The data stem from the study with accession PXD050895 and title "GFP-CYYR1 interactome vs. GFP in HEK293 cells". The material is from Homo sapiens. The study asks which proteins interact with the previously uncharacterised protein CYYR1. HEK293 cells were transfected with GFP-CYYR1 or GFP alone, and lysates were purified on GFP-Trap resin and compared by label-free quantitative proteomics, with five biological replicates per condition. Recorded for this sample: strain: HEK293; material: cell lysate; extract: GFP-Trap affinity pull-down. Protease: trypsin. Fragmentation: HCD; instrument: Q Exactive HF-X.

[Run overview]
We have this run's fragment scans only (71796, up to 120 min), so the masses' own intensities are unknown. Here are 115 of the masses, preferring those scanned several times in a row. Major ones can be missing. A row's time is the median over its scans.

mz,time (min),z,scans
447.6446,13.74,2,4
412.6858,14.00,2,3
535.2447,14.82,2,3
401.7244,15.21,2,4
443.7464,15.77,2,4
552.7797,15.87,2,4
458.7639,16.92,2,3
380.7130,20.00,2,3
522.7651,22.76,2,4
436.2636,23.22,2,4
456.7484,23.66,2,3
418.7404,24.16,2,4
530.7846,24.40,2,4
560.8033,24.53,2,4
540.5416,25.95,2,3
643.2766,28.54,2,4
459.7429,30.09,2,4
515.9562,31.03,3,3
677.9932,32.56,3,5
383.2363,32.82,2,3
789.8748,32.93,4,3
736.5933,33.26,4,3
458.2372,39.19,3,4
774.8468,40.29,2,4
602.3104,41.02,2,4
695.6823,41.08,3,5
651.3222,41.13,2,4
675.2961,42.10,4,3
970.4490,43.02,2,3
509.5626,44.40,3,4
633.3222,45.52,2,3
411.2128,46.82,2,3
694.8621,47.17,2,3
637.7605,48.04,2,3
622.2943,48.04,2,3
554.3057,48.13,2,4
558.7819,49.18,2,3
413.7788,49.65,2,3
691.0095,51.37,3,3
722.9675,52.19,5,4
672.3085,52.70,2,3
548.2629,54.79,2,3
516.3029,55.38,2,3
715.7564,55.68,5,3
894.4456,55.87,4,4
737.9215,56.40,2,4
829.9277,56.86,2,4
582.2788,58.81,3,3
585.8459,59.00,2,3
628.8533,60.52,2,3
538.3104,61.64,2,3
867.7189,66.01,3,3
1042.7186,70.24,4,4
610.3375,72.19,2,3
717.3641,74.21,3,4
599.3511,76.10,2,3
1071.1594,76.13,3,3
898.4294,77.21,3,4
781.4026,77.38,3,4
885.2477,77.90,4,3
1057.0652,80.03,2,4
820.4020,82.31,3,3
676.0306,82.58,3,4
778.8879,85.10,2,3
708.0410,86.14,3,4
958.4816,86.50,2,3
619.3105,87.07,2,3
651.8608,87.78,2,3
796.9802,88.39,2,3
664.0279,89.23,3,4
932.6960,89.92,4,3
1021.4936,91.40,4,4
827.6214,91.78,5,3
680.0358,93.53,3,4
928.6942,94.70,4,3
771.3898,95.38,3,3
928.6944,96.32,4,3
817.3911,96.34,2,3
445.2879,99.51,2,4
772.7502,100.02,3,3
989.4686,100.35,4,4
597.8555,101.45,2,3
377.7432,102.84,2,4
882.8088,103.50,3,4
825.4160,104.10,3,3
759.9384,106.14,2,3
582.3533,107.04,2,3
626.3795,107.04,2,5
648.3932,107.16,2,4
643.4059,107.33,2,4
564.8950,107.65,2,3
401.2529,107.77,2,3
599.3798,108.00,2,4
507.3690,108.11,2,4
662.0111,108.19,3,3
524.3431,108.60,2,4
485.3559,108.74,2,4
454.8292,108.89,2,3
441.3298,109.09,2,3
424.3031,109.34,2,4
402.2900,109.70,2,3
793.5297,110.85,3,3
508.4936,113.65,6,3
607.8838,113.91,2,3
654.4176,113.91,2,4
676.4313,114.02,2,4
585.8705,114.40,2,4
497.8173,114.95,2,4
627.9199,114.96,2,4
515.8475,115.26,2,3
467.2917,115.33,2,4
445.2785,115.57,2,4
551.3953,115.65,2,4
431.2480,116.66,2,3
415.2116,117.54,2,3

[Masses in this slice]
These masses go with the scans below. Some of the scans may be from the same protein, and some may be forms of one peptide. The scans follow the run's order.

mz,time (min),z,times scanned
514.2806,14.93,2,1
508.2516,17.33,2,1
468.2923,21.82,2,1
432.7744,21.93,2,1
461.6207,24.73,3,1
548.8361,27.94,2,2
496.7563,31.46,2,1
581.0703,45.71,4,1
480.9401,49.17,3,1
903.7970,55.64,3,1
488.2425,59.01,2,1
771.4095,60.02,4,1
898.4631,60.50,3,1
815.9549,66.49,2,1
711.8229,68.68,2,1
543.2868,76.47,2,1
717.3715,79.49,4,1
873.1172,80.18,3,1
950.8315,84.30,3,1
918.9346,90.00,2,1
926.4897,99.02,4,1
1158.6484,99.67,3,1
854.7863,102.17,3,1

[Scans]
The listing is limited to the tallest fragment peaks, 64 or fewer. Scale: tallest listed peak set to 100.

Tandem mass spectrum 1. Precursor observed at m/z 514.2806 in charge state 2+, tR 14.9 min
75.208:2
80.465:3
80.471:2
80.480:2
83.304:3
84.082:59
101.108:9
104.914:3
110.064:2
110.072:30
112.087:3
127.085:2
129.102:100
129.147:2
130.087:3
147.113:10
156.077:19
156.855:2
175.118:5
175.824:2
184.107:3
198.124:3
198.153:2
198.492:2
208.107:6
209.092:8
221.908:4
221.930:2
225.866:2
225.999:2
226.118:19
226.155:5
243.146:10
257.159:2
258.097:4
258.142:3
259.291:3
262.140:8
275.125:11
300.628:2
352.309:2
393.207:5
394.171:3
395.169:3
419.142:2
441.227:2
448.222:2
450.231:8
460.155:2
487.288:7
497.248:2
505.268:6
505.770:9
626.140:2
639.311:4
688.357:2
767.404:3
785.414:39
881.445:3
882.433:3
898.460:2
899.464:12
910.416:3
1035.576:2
Proposed sequence: KNPSNPKDK, probability 0.99
Source protein: Transcriptional regulator QRICH1 (QRICH1, Q2TAL8)
Explained peaks: 147.11 [y1], 262.14 [y2], 487.29 [y4], 688.36 [y6], 785.41 [y7], 393.21 [y7 2+], 899.46 [y8], 450.23 [y8 2+], 243.15 [b2], 881.45 [b8], 441.23 [b8 2+], 129.10 [y1-H2O], 130.09 [y1-NH3], 767.40 [y7-H2O], 882.43 [y8-NH3], 226.12 [b2-NH3], 101.11 [a1], 505.27 [precursor-H2O 2+], 505.77 [precursor-NH3 2+], 639.31 [int PSNPKD], 84.08 [imm K-NH3]

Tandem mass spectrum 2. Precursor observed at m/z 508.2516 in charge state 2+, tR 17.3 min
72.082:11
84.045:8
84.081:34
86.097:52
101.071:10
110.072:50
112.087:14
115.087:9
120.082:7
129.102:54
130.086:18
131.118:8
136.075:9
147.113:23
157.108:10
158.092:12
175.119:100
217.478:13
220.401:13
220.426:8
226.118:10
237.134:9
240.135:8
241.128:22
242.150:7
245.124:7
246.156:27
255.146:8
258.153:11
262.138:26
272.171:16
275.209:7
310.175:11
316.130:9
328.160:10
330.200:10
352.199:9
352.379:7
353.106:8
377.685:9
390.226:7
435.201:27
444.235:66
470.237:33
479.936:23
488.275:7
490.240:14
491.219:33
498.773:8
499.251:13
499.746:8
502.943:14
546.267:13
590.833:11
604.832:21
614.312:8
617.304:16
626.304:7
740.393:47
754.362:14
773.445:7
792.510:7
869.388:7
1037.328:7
Proposed sequence: RTPDFHDK, probability 0.99
Source protein: Cytochrome c oxidase subunit 7B, mitochondrial (COX7B, P24311)
Explained peaks: 147.11 [y1], 262.14 [y2], 546.27 [y4], 258.15 [b2], 470.24 [b4], 617.30 [b5], 754.36 [b6], 377.69 [b6 2+], 869.39 [b7], 435.20 [b7 2+], 129.10 [y1-H2O], 130.09 [y1-NH3], 241.13 [b2-NH3], 499.25 [precursor-H2O 2+], 499.75 [precursor-NH3 2+], 84.08 [imm K-NH3], 110.07 [imm H], 112.09 [imm R-NH3], 120.08 [imm F]

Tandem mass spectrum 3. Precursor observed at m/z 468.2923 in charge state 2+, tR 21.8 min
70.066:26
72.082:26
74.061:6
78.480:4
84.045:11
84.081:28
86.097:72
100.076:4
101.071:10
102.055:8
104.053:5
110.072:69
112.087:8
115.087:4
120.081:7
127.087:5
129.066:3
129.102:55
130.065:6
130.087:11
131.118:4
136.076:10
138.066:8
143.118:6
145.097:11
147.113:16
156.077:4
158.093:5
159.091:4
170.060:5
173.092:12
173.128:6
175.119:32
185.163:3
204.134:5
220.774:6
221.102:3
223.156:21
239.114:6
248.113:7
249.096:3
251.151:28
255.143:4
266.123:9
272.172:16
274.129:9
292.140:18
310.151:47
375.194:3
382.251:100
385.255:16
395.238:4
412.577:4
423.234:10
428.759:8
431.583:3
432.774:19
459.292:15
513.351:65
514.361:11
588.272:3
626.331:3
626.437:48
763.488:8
Proposed sequence: ATHIKLPR, probability 0.99
Source protein: C-1-tetrahydrofolate synthase, cytoplasmic (MTHFD1, P11586)
Explained peaks: 175.12 [y1], 272.17 [y2], 385.26 [y3], 513.35 [y4], 626.44 [y5], 763.49 [y6], 382.25 [y6 2+], 432.77 [y7 2+], 173.09 [b2], 310.15 [b3], 423.23 [b4], 158.09 [y1-NH3], 255.14 [y2-NH3], 292.14 [b3-H2O], 145.10 [a2], 395.24 [a4], 459.29 [precursor-H2O 2+], 221.10 [int TH-H2O], 223.16 [int HI-CO], 239.11 [int TH], 251.15 [int HI], 70.07 [imm P], 74.06 [imm T], 84.08 [imm K-NH3], 86.10 [imm L/I], 110.07 [imm H], 112.09 [imm R-NH3]

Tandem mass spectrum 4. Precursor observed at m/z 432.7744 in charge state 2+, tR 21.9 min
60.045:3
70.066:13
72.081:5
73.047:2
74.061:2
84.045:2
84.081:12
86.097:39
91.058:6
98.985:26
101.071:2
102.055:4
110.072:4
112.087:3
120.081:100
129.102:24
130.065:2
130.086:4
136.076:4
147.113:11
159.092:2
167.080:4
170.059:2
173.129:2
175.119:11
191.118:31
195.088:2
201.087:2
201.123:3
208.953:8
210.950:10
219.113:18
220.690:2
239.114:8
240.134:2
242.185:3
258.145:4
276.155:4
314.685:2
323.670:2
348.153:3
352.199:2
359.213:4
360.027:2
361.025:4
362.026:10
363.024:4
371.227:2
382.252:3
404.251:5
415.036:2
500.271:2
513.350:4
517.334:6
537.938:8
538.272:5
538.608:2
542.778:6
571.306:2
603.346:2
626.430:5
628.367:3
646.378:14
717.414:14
Proposed sequence: THIKLPR, probability 0.30
Source protein: C-1-tetrahydrofolate synthase, cytoplasmic (MTHFD1, P11586), if the peptide is right
Explained peaks: 175.12 [y1], 513.35 [y4], 626.43 [y5], 382.25 [y6 2+], 239.11 [b2], 352.20 [b3], 74.06 [a1], 70.07 [imm P], 84.08 [imm K-NH3], 86.10 [imm L/I], 110.07 [imm H], 112.09 [imm R-NH3]

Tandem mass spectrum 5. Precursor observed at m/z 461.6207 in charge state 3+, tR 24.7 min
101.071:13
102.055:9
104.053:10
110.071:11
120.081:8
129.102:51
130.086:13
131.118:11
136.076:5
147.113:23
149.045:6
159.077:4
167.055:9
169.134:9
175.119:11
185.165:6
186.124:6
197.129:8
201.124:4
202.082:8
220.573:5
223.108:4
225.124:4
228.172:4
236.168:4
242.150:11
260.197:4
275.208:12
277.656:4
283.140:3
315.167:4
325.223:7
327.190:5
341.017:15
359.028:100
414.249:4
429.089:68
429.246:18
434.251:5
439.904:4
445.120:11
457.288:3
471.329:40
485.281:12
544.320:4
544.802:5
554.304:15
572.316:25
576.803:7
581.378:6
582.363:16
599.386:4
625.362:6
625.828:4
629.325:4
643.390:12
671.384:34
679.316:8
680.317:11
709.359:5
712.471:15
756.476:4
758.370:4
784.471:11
Proposed sequence: RVGTASVLQPVKK, probability 0.99
Source protein: Transcriptional regulator QRICH1 (QRICH1, Q2TAL8)
Explained peaks: 147.11 [y1], 275.21 [y2], 471.33 [y4], 236.17 [y4 2+], 599.39 [y5], 712.47 [y6], 414.25 [b4], 485.28 [b5], 572.32 [b6], 671.38 [b7], 784.47 [b8], 129.10 [y1-H2O], 130.09 [y1-NH3], 582.36 [y5-NH3], 120.08 [b2-NH3 2+], 554.30 [b6-H2O], 277.66 [b6-H2O 2+], 327.19 [b7-H2O 2+], 457.29 [a5], 544.32 [a6], 643.39 [a7], 756.48 [a8], 325.22 [int PVK], 101.07 [imm Q]

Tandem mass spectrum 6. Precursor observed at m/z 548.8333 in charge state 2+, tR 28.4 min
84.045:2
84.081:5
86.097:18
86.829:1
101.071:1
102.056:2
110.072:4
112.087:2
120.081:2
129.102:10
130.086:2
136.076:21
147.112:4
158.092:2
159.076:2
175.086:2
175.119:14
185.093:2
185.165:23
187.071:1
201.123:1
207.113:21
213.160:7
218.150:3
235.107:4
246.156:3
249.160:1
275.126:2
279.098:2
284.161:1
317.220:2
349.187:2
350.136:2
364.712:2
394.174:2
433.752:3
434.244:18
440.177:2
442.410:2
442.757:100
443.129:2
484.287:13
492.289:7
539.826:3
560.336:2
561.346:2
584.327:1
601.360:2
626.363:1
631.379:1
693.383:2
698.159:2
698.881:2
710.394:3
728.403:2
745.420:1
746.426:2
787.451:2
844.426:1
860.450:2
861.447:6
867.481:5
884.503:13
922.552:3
Proposed sequence: LVPSVNGVRR, probability 0.99
Source protein: C-1-tetrahydrofolate synthase, cytoplasmic (MTHFD1, P11586)
Explained peaks: 175.12 [y1], 601.36 [y5], 787.45 [y7], 884.50 [y8], 442.76 [y8 2+], 492.29 [y9 2+], 213.16 [b2], 922.55 [b9], 158.09 [y1-NH3], 584.33 [y5-NH3], 867.48 [y8-NH3], 433.75 [y8-H2O 2+], 434.24 [y8-NH3 2+], 185.17 [a2], 539.83 [precursor-H2O 2+], 185.09 [int PS], 284.16 [int VPS], 86.10 [imm L/I], 112.09 [imm R-NH3]

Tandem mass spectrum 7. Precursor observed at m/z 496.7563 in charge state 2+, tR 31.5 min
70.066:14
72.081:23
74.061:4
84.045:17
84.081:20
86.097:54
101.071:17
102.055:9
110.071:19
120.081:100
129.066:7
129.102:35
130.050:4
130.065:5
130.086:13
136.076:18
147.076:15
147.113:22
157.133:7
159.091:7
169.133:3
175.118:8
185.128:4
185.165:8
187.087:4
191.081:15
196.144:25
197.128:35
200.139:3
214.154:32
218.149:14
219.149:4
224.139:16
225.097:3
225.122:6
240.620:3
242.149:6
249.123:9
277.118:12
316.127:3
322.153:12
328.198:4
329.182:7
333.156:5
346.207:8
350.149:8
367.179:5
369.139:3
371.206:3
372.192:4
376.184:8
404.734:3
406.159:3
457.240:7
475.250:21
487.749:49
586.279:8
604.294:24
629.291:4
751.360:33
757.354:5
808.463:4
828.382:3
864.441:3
Proposed sequence: QLFEEQAK, probability 0.99
Source protein: Lysine--tRNA ligase (KARS1, Q15046)
Explained peaks: 147.11 [y1], 218.15 [y2], 346.21 [y3], 475.25 [y4], 604.29 [y5], 751.36 [y6], 376.18 [y6 2+], 864.44 [y7], 242.15 [b2], 129.10 [y1-H2O], 130.09 [y1-NH3], 200.14 [y2-H2O], 328.20 [y3-H2O], 329.18 [y3-NH3], 457.24 [y4-H2O], 586.28 [y5-H2O], 367.18 [y6-H2O 2+], 224.14 [b2-H2O], 225.12 [b2-NH3], 371.21 [b3-H2O], 372.19 [b3-NH3], 629.29 [b5-H2O], 757.35 [b6-H2O], 828.38 [b7-H2O], 101.07 [a1], 214.15 [a2], 487.75 [precursor-H2O 2+], 249.12 [int FE-CO], 277.12 [int FE], 406.16 [int FEE], 84.05 [imm E-H2O], 84.08 [imm K-NH3], 86.10 [imm L/I], 102.06 [imm E], 120.08 [imm F]

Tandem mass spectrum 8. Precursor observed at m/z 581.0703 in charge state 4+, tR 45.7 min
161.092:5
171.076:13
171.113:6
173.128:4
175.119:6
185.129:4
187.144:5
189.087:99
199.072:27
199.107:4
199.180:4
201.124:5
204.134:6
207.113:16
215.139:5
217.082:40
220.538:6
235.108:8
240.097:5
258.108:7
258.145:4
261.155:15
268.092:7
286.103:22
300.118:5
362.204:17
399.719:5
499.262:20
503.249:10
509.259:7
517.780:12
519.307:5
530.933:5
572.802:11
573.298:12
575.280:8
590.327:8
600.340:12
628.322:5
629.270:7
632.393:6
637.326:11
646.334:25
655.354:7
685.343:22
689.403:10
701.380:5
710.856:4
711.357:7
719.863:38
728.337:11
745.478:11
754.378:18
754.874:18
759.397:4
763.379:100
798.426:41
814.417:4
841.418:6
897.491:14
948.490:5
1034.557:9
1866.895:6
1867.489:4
Proposed sequence: HRPDGKYVVVTGITPTPLGEGK, probability 0.60
Source protein: C-1-tetrahydrofolate synthase, cytoplasmic (MTHFD1, P11586), if the peptide is right
Explained peaks: 204.13 [y2], 600.34 [y6], 701.38 [y7], 798.43 [y8], 399.72 [y8 2+], 655.35 [b12 2+], 1034.56 [b9-H2O], 517.78 [b9-H2O 2+]

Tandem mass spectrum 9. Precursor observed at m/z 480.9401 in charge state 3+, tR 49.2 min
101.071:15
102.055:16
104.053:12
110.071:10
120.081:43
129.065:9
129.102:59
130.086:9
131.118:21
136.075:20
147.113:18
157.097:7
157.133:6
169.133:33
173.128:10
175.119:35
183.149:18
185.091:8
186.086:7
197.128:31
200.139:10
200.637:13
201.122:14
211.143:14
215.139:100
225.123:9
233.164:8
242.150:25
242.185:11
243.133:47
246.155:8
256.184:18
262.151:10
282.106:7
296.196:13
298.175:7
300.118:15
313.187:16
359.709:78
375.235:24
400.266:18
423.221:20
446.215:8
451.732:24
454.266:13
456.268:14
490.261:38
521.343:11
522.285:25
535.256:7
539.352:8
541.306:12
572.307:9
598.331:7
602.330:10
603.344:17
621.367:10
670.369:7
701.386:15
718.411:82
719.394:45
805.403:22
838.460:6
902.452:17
Proposed sequence: LKTPVPSDIDISR, probability 0.99
Source protein: C-1-tetrahydrofolate synthase, cytoplasmic (MTHFD1, P11586)
Explained peaks: 175.12 [y1], 262.15 [y2], 375.24 [y3], 490.26 [y4], 603.34 [y5], 805.40 [y7], 902.45 [y8], 451.73 [y8 2+], 242.19 [b2], 539.35 [b5], 838.46 [b8], 521.34 [b5-H2O]

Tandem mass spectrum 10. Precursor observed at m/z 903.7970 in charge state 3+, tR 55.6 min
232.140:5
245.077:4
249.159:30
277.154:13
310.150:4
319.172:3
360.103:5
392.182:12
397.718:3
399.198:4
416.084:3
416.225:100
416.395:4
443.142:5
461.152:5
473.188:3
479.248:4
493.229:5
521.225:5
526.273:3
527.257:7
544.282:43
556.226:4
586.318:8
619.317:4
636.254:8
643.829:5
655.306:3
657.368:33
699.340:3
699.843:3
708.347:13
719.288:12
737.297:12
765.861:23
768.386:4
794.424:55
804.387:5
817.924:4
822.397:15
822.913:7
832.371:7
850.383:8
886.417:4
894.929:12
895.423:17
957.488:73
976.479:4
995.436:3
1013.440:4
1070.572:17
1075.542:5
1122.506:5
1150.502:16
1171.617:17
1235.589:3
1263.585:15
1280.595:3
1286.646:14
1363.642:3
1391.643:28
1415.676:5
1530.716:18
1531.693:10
Proposed sequence: TAHLDEEVNKGDILVVATGQPEM(ox)VK, probability 0.90
Source protein: C-1-tetrahydrofolate synthase, cytoplasmic (MTHFD1, P11586)
Explained peaks: 619.32 [y5], 804.39 [y7], 976.48 [y9], 1075.54 [y10], 310.15 [b3], 895.42 [b8], 655.31 [b12 2+], 768.39 [b14 2+], 817.92 [b15 2+]

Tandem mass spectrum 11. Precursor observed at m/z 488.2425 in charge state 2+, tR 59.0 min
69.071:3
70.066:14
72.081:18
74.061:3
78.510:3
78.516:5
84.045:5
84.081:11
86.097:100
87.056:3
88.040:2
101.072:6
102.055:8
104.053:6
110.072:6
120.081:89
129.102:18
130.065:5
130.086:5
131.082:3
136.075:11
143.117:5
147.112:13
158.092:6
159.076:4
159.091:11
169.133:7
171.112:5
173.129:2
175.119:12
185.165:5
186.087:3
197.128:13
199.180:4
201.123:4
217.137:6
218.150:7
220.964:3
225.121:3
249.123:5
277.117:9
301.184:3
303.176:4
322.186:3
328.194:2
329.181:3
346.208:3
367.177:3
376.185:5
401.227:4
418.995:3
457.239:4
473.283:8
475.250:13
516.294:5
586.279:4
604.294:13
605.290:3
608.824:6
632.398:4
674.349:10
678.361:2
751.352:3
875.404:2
Compared with scan 7, this peptide measures about 17.03 Da lighter. The peaks in common include that scan's y1, y2, y3, y4, y5, y6 and y6 2+. Moved by the same mass: scan 7's b2 to 225.12.
Proposed sequence: (pyro)-QLFEEQAK, probability 0.99
Source protein: Lysine--tRNA ligase (KARS1, Q15046)
Explained peaks: 147.11 [y1], 218.15 [y2], 346.21 [y3], 475.25 [y4], 604.29 [y5], 751.35 [y6], 376.19 [y6 2+], 225.12 [b2], 129.10 [y1-H2O], 130.09 [y1-NH3], 201.12 [y2-NH3], 328.19 [y3-H2O], 329.18 [y3-NH3], 457.24 [y4-H2O], 586.28 [y5-H2O], 367.18 [y6-H2O 2+], 84.05 [a1], 197.13 [a2], 249.12 [int FE-CO], 277.12 [int FE], 84.08 [imm K-NH3], 86.10 [imm L/I], 101.07 [imm Q], 102.06 [imm E], 120.08 [imm F]

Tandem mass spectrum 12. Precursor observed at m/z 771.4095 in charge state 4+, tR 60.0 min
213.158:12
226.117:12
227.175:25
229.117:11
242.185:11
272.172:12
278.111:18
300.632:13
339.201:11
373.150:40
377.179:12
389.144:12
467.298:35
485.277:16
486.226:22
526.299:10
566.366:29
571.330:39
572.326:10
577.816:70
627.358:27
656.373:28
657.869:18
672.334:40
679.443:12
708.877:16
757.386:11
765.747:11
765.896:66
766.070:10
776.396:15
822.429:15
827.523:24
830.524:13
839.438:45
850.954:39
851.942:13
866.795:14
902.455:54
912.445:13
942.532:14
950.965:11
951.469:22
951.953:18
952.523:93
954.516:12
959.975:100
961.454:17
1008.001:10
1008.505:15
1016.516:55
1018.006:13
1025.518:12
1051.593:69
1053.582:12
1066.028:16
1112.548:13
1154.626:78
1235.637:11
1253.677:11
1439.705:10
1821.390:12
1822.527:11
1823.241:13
Proposed sequence: GEWIKPGAIVIDCGINYVPDDKKPNGRK, probability 0.99
Source protein: C-1-tetrahydrofolate synthase, cytoplasmic (MTHFD1, P11586)
Explained peaks: 571.33 [y5], 827.52 [y7], 1154.63 [y10], 577.82 [y10 2+], 1253.68 [y11], 627.36 [y11 2+], 708.88 [y12 2+], 765.90 [y13 2+], 850.95 [y15 2+], 902.46 [y16 2+], 959.98 [y17 2+], 1016.52 [y18 2+], 373.15 [b3], 839.44 [b8], 952.52 [b9], 1051.59 [b10], 526.30 [b10 2+], 757.39 [y13-NH3 2+], 950.97 [y17-H2O 2+], 951.47 [y17-NH3 2+], 1008.00 [y18-NH3 2+], 213.16 [int IV], 226.12 [int PGA], 229.12 [int ID], 242.19 [int IK], 278.11 [int NY], 339.20 [int PGAI], 377.18 [int NYV], 1008.51 [y18-NH3 2+ isotope]

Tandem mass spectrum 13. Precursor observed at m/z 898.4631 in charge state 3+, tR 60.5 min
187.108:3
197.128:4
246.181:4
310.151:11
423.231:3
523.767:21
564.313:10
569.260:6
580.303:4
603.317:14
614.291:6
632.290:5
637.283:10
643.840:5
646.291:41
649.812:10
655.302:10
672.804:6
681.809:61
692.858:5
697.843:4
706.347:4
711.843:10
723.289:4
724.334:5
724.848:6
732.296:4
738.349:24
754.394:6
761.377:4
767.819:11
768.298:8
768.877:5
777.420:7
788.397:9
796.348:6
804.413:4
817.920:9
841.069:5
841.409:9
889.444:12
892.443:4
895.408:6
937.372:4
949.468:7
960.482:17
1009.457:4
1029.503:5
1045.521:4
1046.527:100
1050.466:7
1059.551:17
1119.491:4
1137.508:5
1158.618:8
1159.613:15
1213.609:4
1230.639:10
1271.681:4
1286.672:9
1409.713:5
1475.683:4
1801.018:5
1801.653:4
Relative to scan 10, this peptide measures about 16.00 Da lighter. Recurring here: that scan's b3, b8, b12 2+ and b15 2+. Moved by the same mass: that scan's y5 to 603.32, y7 to 788.40, y9 to 960.48, y10 to 1059.55.
Proposed sequence: TAHLDEEVNKGDILVVATGQPEMVK, probability 0.99
Source protein: C-1-tetrahydrofolate synthase, cytoplasmic (MTHFD1, P11586)
Explained peaks: 246.18 [y2], 603.32 [y5], 788.40 [y7], 889.44 [y8], 960.48 [y9], 1059.55 [y10], 1158.62 [y11], 310.15 [b3], 423.23 [b4], 796.35 [b7], 895.41 [b8], 1009.46 [b9], 655.30 [b12 2+], 711.84 [b13 2+], 817.92 [b15 2+]

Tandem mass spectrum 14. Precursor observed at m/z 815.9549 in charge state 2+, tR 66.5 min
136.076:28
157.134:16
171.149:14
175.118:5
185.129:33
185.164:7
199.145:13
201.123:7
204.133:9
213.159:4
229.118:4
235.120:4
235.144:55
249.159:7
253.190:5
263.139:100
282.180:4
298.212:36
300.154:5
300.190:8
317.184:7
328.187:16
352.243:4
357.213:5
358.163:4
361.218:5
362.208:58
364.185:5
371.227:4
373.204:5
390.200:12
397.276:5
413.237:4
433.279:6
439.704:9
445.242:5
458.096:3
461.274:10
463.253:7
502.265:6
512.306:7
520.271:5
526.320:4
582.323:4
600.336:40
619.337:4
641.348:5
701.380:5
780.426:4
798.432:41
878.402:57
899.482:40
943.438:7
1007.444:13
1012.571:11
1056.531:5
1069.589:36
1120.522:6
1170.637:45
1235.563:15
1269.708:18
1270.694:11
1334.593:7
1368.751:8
Proposed sequence: YVVVTGITPTPLGEGK, probability 0.99
Source protein: C-1-tetrahydrofolate synthase, cytoplasmic (MTHFD1, P11586)
Explained peaks: 204.13 [y2], 390.20 [y4], 600.34 [y6], 701.38 [y7], 798.43 [y8], 899.48 [y9], 1012.57 [y10], 1069.59 [y11], 1170.64 [y12], 1269.71 [y13], 1368.75 [y14], 263.14 [b2], 362.21 [b3], 461.27 [b4], 619.34 [b6], 582.32 [y6-H2O], 780.43 [y8-H2O], 235.14 [a2], 433.28 [a4], 171.15 [int VV-CO], 199.15 [int VV], 201.12 [int VT], 282.18 [int VVT-H2O], 300.15 [int TPT], 300.19 [int VVT], 357.21 [int VVTG], 371.23 [int VTGI], 413.24 [int ITPT], 136.08 [imm Y]
Further peaks fit a co-eluting peptide: AILVDLEPGTM(ox)DSVR, charge 2, m/z 816.42; its peaks: 175.12 [y1], 185.13 [b2], 298.21 [b3], 361.22 [y3], 512.31 [b5], 878.40 [y8], 1007.44 [y9], 1120.52 [y10], 1235.56 [y11]

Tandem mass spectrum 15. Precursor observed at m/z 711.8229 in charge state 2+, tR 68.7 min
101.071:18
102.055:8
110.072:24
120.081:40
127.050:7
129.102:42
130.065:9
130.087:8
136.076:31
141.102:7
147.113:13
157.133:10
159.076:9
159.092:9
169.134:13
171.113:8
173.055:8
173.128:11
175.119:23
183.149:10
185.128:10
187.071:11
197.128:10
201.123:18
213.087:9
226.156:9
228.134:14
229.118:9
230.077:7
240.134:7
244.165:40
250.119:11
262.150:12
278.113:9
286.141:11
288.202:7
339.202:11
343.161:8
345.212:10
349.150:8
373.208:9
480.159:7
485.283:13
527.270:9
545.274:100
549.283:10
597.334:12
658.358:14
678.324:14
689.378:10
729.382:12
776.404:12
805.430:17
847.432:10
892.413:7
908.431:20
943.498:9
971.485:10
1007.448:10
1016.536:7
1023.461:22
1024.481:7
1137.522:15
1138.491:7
Proposed sequence: GDLNDCFIPCTPK, probability 0.99
Source protein: C-1-tetrahydrofolate synthase, cytoplasmic (MTHFD1, P11586)
Explained peaks: 147.11 [y1], 244.17 [y2], 345.21 [y3], 545.27 [y5], 658.36 [y6], 805.43 [y7], 908.43 [y8], 1023.46 [y9], 173.06 [b2], 286.14 [b3], 129.10 [y1-H2O], 130.09 [y1-NH3], 226.16 [y2-H2O], 343.16 [int DLN], 120.08 [imm F]

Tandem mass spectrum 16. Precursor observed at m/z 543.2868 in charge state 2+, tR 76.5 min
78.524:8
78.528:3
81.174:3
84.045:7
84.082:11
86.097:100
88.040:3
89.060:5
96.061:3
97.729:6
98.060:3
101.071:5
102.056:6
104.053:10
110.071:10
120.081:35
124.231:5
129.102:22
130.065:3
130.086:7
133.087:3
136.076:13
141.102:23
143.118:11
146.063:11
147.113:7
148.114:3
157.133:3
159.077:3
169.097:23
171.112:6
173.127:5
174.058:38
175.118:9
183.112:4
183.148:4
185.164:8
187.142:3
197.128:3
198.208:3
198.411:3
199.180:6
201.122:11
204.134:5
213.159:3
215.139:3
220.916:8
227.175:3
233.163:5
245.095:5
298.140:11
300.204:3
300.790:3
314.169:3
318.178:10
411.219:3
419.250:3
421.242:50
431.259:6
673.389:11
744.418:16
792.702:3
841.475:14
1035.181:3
Proposed sequence: (ac)-MAPAEILNGK, probability 0.99
Source protein: C-1-tetrahydrofolate synthase, cytoplasmic (MTHFD1, P11586)
Explained peaks: 147.11 [y1], 204.13 [y2], 318.18 [y3], 431.26 [y4], 673.39 [y6], 744.42 [y7], 841.48 [y8], 421.24 [y8 2+], 174.06 [b1], 245.10 [b2], 129.10 [y1-H2O], 130.09 [y1-NH3], 146.06 [a1], 141.10 [int AP-CO], 169.10 [int AP], 199.18 [int IL-CO], 227.18 [int IL], 298.14 [int PAE], 314.17 [int AEI], 84.05 [imm E-H2O], 84.08 [imm K-NH3], 86.10 [imm L/I], 102.06 [imm E], 104.05 [imm M]

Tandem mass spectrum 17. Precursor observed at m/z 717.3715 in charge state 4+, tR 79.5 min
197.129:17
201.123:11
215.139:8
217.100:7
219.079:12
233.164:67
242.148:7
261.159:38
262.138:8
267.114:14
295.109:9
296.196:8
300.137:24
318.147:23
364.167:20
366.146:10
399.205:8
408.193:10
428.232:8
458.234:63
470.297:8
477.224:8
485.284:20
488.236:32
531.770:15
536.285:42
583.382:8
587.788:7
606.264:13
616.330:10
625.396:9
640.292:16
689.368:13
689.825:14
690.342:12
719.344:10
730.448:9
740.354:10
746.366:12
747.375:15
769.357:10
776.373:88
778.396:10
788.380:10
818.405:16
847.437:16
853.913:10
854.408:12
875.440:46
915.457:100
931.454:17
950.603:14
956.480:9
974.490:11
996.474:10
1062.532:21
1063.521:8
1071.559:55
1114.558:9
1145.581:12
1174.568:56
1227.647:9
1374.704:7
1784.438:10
Proposed sequence: VAM(ox)FLTDSNNIKEVLLFPAMKPEDK, probability 0.90
Source protein: Lysine--tRNA ligase (KARS1, Q15046)
Explained peaks: 262.14 [y2], 488.24 [y4], 616.33 [y5], 747.38 [y6], 818.41 [y7], 915.46 [y8], 458.23 [y8 2+], 1062.53 [y9], 531.77 [y9 2+], 318.15 [b3], 740.35 [b13 2+], 300.14 [b3-H2O], 776.37 [b7-H2O], 931.45 [b9-CH4SO], 366.15 [int AM(ox)F], 408.19 [int M(ox)FL], 428.23 [int PAMK], 470.30 [int IKEV]

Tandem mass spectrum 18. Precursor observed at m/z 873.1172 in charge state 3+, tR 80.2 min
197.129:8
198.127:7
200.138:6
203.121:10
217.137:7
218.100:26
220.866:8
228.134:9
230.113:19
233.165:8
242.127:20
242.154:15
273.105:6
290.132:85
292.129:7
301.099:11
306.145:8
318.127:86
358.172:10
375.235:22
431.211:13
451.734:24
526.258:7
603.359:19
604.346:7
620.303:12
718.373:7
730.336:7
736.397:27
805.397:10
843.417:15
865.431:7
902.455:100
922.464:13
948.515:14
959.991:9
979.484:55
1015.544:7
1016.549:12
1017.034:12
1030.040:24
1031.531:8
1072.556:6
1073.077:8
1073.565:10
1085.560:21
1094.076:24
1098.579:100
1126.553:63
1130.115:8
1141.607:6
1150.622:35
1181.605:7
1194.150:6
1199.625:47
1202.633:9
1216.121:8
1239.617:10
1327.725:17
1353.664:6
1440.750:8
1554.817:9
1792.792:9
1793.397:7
Relative to scan 9, the neutral mass is about 1176.53 Da heavier. Recurring here: scan 9's y3, y7, y8 and y8 2+.
Proposed sequence: WMIQYNNLNLKTPVPSDIDISR, probability 0.99
Source protein: C-1-tetrahydrofolate synthase, cytoplasmic (MTHFD1, P11586)
Explained peaks: 375.24 [y3], 718.37 [y6], 805.40 [y7], 902.46 [y8], 451.73 [y8 2+], 1098.58 [y10], 1199.63 [y11], 1327.73 [y12], 948.52 [y17 2+], 1030.04 [y18 2+], 1094.08 [y19 2+], 1150.62 [y20 2+], 1216.12 [y21 2+], 318.13 [b2], 431.21 [b3], 1181.61 [y11-H2O], 1085.56 [y19-NH3 2+], 1141.61 [y20-H2O 2+], 290.13 [a2], 197.13 [int PV], 200.14 [int NL-CO], 228.13 [int NL], 292.13 [int QY]
Further peaks fit a co-eluting peptide: SAFSNLFGGEPLSYTR, charge 2, m/z 873.43; its peaks: 306.15 [b3], 526.26 [y4], 620.30 [b6], 736.40 [y6], 922.46 [y8], 979.48 [y9], 1126.55 [y10]

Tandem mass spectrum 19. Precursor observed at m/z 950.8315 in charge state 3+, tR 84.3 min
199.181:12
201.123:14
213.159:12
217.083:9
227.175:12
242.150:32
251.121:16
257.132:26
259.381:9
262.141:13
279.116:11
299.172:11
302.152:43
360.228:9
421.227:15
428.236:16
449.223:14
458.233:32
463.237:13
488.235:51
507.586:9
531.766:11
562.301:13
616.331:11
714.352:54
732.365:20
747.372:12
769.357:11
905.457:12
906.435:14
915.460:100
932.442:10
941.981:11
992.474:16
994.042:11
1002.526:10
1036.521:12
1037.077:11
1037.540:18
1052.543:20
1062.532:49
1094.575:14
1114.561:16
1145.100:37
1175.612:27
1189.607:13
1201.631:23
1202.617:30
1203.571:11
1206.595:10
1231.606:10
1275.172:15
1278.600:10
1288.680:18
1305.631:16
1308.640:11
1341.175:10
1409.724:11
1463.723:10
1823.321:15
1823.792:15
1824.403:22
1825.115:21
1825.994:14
Relative to scan 17, this peptide measures about 15.98 Da lighter. Recurring here: scan 17's y2, y4, y5, y6, y8, y8 2+, y9 and y9 2+. Moved by the same mass, divided by the ion's charge: scan 17's b13 2+ to 732.37.
Proposed sequence: VAMFLTDSNNIKEVLLFPAMKPEDK, probability 0.99
Source protein: Lysine--tRNA ligase (KARS1, Q15046)
Explained peaks: 262.14 [y2], 488.24 [y4], 616.33 [y5], 747.37 [y6], 915.46 [y8], 458.23 [y8 2+], 1062.53 [y9], 531.77 [y9 2+], 1175.61 [y10], 1288.68 [y11], 1037.08 [y18 2+], 1094.58 [y19 2+], 1145.10 [y20 2+], 1201.63 [y21 2+], 1275.17 [y22 2+], 302.15 [b3], 449.22 [b4], 562.30 [b5], 1206.60 [b11], 1463.72 [b13], 732.37 [b13 2+], 1052.54 [b19 2+], 421.23 [a4], 199.18 [int LL-CO], 213.16 [int VL], 217.08 [int TD], 227.18 [int LL], 251.12 [int MF-CO], 279.12 [int MF], 428.24 [int PAMK], 463.24 [int AMFL]

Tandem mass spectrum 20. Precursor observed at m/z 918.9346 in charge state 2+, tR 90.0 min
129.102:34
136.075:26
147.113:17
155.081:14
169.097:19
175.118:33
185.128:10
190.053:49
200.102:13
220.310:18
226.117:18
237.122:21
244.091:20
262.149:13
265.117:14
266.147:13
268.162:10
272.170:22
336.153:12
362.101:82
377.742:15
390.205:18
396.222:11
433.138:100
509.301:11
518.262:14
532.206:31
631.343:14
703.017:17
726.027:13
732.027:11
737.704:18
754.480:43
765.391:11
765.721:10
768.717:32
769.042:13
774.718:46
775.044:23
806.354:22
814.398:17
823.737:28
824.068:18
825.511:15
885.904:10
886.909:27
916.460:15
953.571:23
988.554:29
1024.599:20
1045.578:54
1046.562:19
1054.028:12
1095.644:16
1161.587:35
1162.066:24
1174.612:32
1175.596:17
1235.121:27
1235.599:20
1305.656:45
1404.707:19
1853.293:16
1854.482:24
Proposed sequence: (ac)-M(ox)DGAVMEGPLFLQSQR, probability 0.99
Source protein: Docking protein 1 (DOK1, Q99704)
Explained peaks: 175.12 [y1], 390.21 [y3], 518.26 [y4], 631.34 [y5], 988.55 [y8], 1045.58 [y9], 1174.61 [y10], 1305.66 [y11], 190.05 [b1], 362.10 [b3], 433.14 [b4], 532.21 [b5], 244.09 [int DGA]

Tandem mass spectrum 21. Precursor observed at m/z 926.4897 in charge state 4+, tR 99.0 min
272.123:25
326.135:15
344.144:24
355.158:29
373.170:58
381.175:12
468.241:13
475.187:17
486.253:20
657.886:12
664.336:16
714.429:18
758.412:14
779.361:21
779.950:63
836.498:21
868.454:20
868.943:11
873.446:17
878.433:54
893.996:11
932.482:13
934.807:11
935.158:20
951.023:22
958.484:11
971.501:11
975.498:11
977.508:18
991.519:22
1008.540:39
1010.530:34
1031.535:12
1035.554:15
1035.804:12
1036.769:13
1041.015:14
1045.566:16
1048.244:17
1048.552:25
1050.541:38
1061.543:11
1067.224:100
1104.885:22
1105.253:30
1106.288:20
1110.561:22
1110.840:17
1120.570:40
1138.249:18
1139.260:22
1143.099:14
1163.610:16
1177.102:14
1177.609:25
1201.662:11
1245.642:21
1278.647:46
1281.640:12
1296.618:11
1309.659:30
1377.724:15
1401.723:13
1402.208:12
Proposed sequence: STTTIGLVQALGAHLYQNVFACVRQPSQGPTFGIK, probability 0.90
Source protein: C-1-tetrahydrofolate synthase, cytoplasmic (MTHFD1, P11586)
Explained peaks: 1031.54 [y10], 868.45 [y16 2+], 1120.57 [y20 2+], 1177.10 [y21 2+], 1245.64 [y22 2+], 1309.66 [y24 2+], 873.45 [y24 3+], 1401.72 [y26 2+], 934.81 [y26 3+], 977.51 [y27 3+], 1010.53 [y28 3+], 1048.24 [y29 3+], 1067.22 [y30 3+], 272.12 [b3-H2O], 373.17 [b4-H2O], 486.25 [b5-H2O], 1177.61 [y21 2+ isotope]

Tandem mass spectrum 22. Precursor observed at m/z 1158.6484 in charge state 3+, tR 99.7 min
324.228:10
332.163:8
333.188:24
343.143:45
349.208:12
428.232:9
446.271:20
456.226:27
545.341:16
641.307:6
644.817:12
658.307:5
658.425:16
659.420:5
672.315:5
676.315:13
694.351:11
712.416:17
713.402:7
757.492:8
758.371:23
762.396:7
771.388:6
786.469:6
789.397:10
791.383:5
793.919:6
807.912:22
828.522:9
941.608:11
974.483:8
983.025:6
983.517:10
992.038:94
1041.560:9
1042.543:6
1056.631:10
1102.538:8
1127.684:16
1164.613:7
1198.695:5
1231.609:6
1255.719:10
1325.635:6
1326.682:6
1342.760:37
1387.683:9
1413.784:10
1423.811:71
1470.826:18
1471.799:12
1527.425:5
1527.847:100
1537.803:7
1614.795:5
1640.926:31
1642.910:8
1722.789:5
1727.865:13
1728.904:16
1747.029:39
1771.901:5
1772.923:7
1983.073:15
Proposed sequence: TMVSQQEKGIEGVQVIPLIPGAGEIIIADNIIK, probability 0.90
Source protein: ATP-binding cassette sub-family D member 3 (ABCD3, P28288)
Explained peaks: 786.47 [y7], 1198.70 [y11], 1423.81 [y14], 712.42 [y14 2+], 1747.03 [y17], 332.16 [b3], 1102.54 [b10], 1231.61 [b11], 644.82 [b12 2+], 1387.68 [b13], 694.35 [b13 2+], 758.37 [b14 2+], 1614.80 [b15], 807.91 [b15 2+], 1727.87 [b16], 324.23 [int IPL]
Further peaks fit a co-eluting peptide: SFVPNMIGGASQADLAVLVISAR, charge 2, m/z 1158.62; its peaks: 333.19 [y3], 446.27 [y4], 545.34 [y5], 658.43 [y6], 676.32 [b6], 757.49 [y7], 789.40 [b7], 828.52 [y8], 941.61 [y9], 1056.63 [y10], 1342.76 [y13], 1470.83 [y15], 1527.85 [y16], 1640.93 [y17], 1771.90 [b18], 1983.07 [y20]

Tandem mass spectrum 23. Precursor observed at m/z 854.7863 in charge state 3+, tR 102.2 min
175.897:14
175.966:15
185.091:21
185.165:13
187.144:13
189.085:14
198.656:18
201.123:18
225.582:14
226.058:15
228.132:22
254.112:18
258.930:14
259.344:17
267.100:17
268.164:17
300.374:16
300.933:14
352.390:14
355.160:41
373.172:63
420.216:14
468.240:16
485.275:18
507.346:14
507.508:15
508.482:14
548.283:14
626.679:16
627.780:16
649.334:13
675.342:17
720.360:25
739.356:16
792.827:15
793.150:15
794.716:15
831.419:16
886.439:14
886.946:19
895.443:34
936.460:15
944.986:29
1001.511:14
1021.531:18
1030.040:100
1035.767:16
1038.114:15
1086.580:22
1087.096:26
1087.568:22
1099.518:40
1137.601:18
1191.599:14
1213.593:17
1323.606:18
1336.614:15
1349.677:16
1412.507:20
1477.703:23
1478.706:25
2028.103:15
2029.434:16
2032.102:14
Against scan 21, this peptide measures about 1140.59 Da lighter. Shifted by that mass, divided by the ion's charge: that scan's y22 2+ to 675.34 (y11 2+ here), y24 2+ to 739.36 (y13 2+ here), y26 2+ to 831.42 (y15 2+ here).
Proposed sequence: STTTIGLVQALGAHLYQNVFACVR, probability 0.90
Source protein: C-1-tetrahydrofolate synthase, cytoplasmic (MTHFD1, P11586)
Explained peaks: 936.46 [y8], 1099.52 [y9], 1349.68 [y11], 675.34 [y11 2+], 1477.70 [y13], 739.36 [y13 2+], 831.42 [y15 2+], 895.44 [y16 2+], 944.99 [y17 2+], 1030.04 [y19 2+], 1086.58 [y20 2+], 189.09 [b2], 886.95 [y16-NH3 2+], 1021.53 [y19-NH3 2+], 373.17 [b4-H2O], 1478.71 [y13 isotope]

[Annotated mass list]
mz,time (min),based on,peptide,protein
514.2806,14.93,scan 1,KNPSNPKDK,QRICH1
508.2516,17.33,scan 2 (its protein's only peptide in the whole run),RTPDFHDK,COX7B (rests on one peptide)
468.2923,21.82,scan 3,ATHIKLPR,MTHFD1
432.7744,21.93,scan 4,THIKLPR (only a guess),"MTHFD1, if the peptide is right"
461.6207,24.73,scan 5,RVGTASVLQPVKK,QRICH1
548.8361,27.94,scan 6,LVPSVNGVRR,MTHFD1
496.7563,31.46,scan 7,QLFEEQAK,KARS1
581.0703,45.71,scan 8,HRPDGKYVVVTGITPTPLGEGK (uncertain),"MTHFD1, if the peptide is right"
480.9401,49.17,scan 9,LKTPVPSDIDISR,MTHFD1
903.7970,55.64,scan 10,TAHLDEEVNKGDILVVATGQPEM(ox)VK,MTHFD1
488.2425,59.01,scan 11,(pyro)-QLFEEQAK,KARS1
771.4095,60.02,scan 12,GEWIKPGAIVIDCGINYVPDDKKPNGRK,MTHFD1
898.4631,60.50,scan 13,TAHLDEEVNKGDILVVATGQPEMVK,MTHFD1
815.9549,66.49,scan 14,YVVVTGITPTPLGEGK,MTHFD1
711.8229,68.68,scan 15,GDLNDCFIPCTPK,MTHFD1
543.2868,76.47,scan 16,(ac)-MAPAEILNGK,MTHFD1
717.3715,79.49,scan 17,VAM(ox)FLTDSNNIKEVLLFPAMKPEDK,KARS1
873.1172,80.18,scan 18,WMIQYNNLNLKTPVPSDIDISR,MTHFD1
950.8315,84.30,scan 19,VAMFLTDSNNIKEVLLFPAMKPEDK,KARS1
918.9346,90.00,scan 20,(ac)-M(ox)DGAVMEGPLFLQSQR,DOK1
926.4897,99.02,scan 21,STTTIGLVQALGAHLYQNVFACVRQPSQGPTFGIK,MTHFD1
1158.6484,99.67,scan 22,TMVSQQEKGIEGVQVIPLIPGAGEIIIADNIIK,ABCD3
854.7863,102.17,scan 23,STTTIGLVQALGAHLYQNVFACVR,MTHFD1

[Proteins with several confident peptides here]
- Scans 1 and 5: 2 peptides of Transcriptional regulator QRICH1 (QRICH1, Q2TAL8). These scans cover residues 235-247 and 656-664 of its 776 residues.
- Scans 3, 6, 9, 10, 12, 13, 14, 15, 16, 18, 21 and 23: 11 peptides of C-1-tetrahydrofolate synthase, cytoplasmic (MTHFD1, P11586). These scans cover residues 1-10, 67-74, 138-150, 199-251, 303-324, 371-421 and 479-488 of its 935 residues. Scans 4 and 8 may belong here too.
- Scans 7, 11, 17 and 19: 2 peptides of Lysine--tRNA ligase (KARS1, Q15046). These scans cover residues 510-517 and 554-578 of its 597 residues.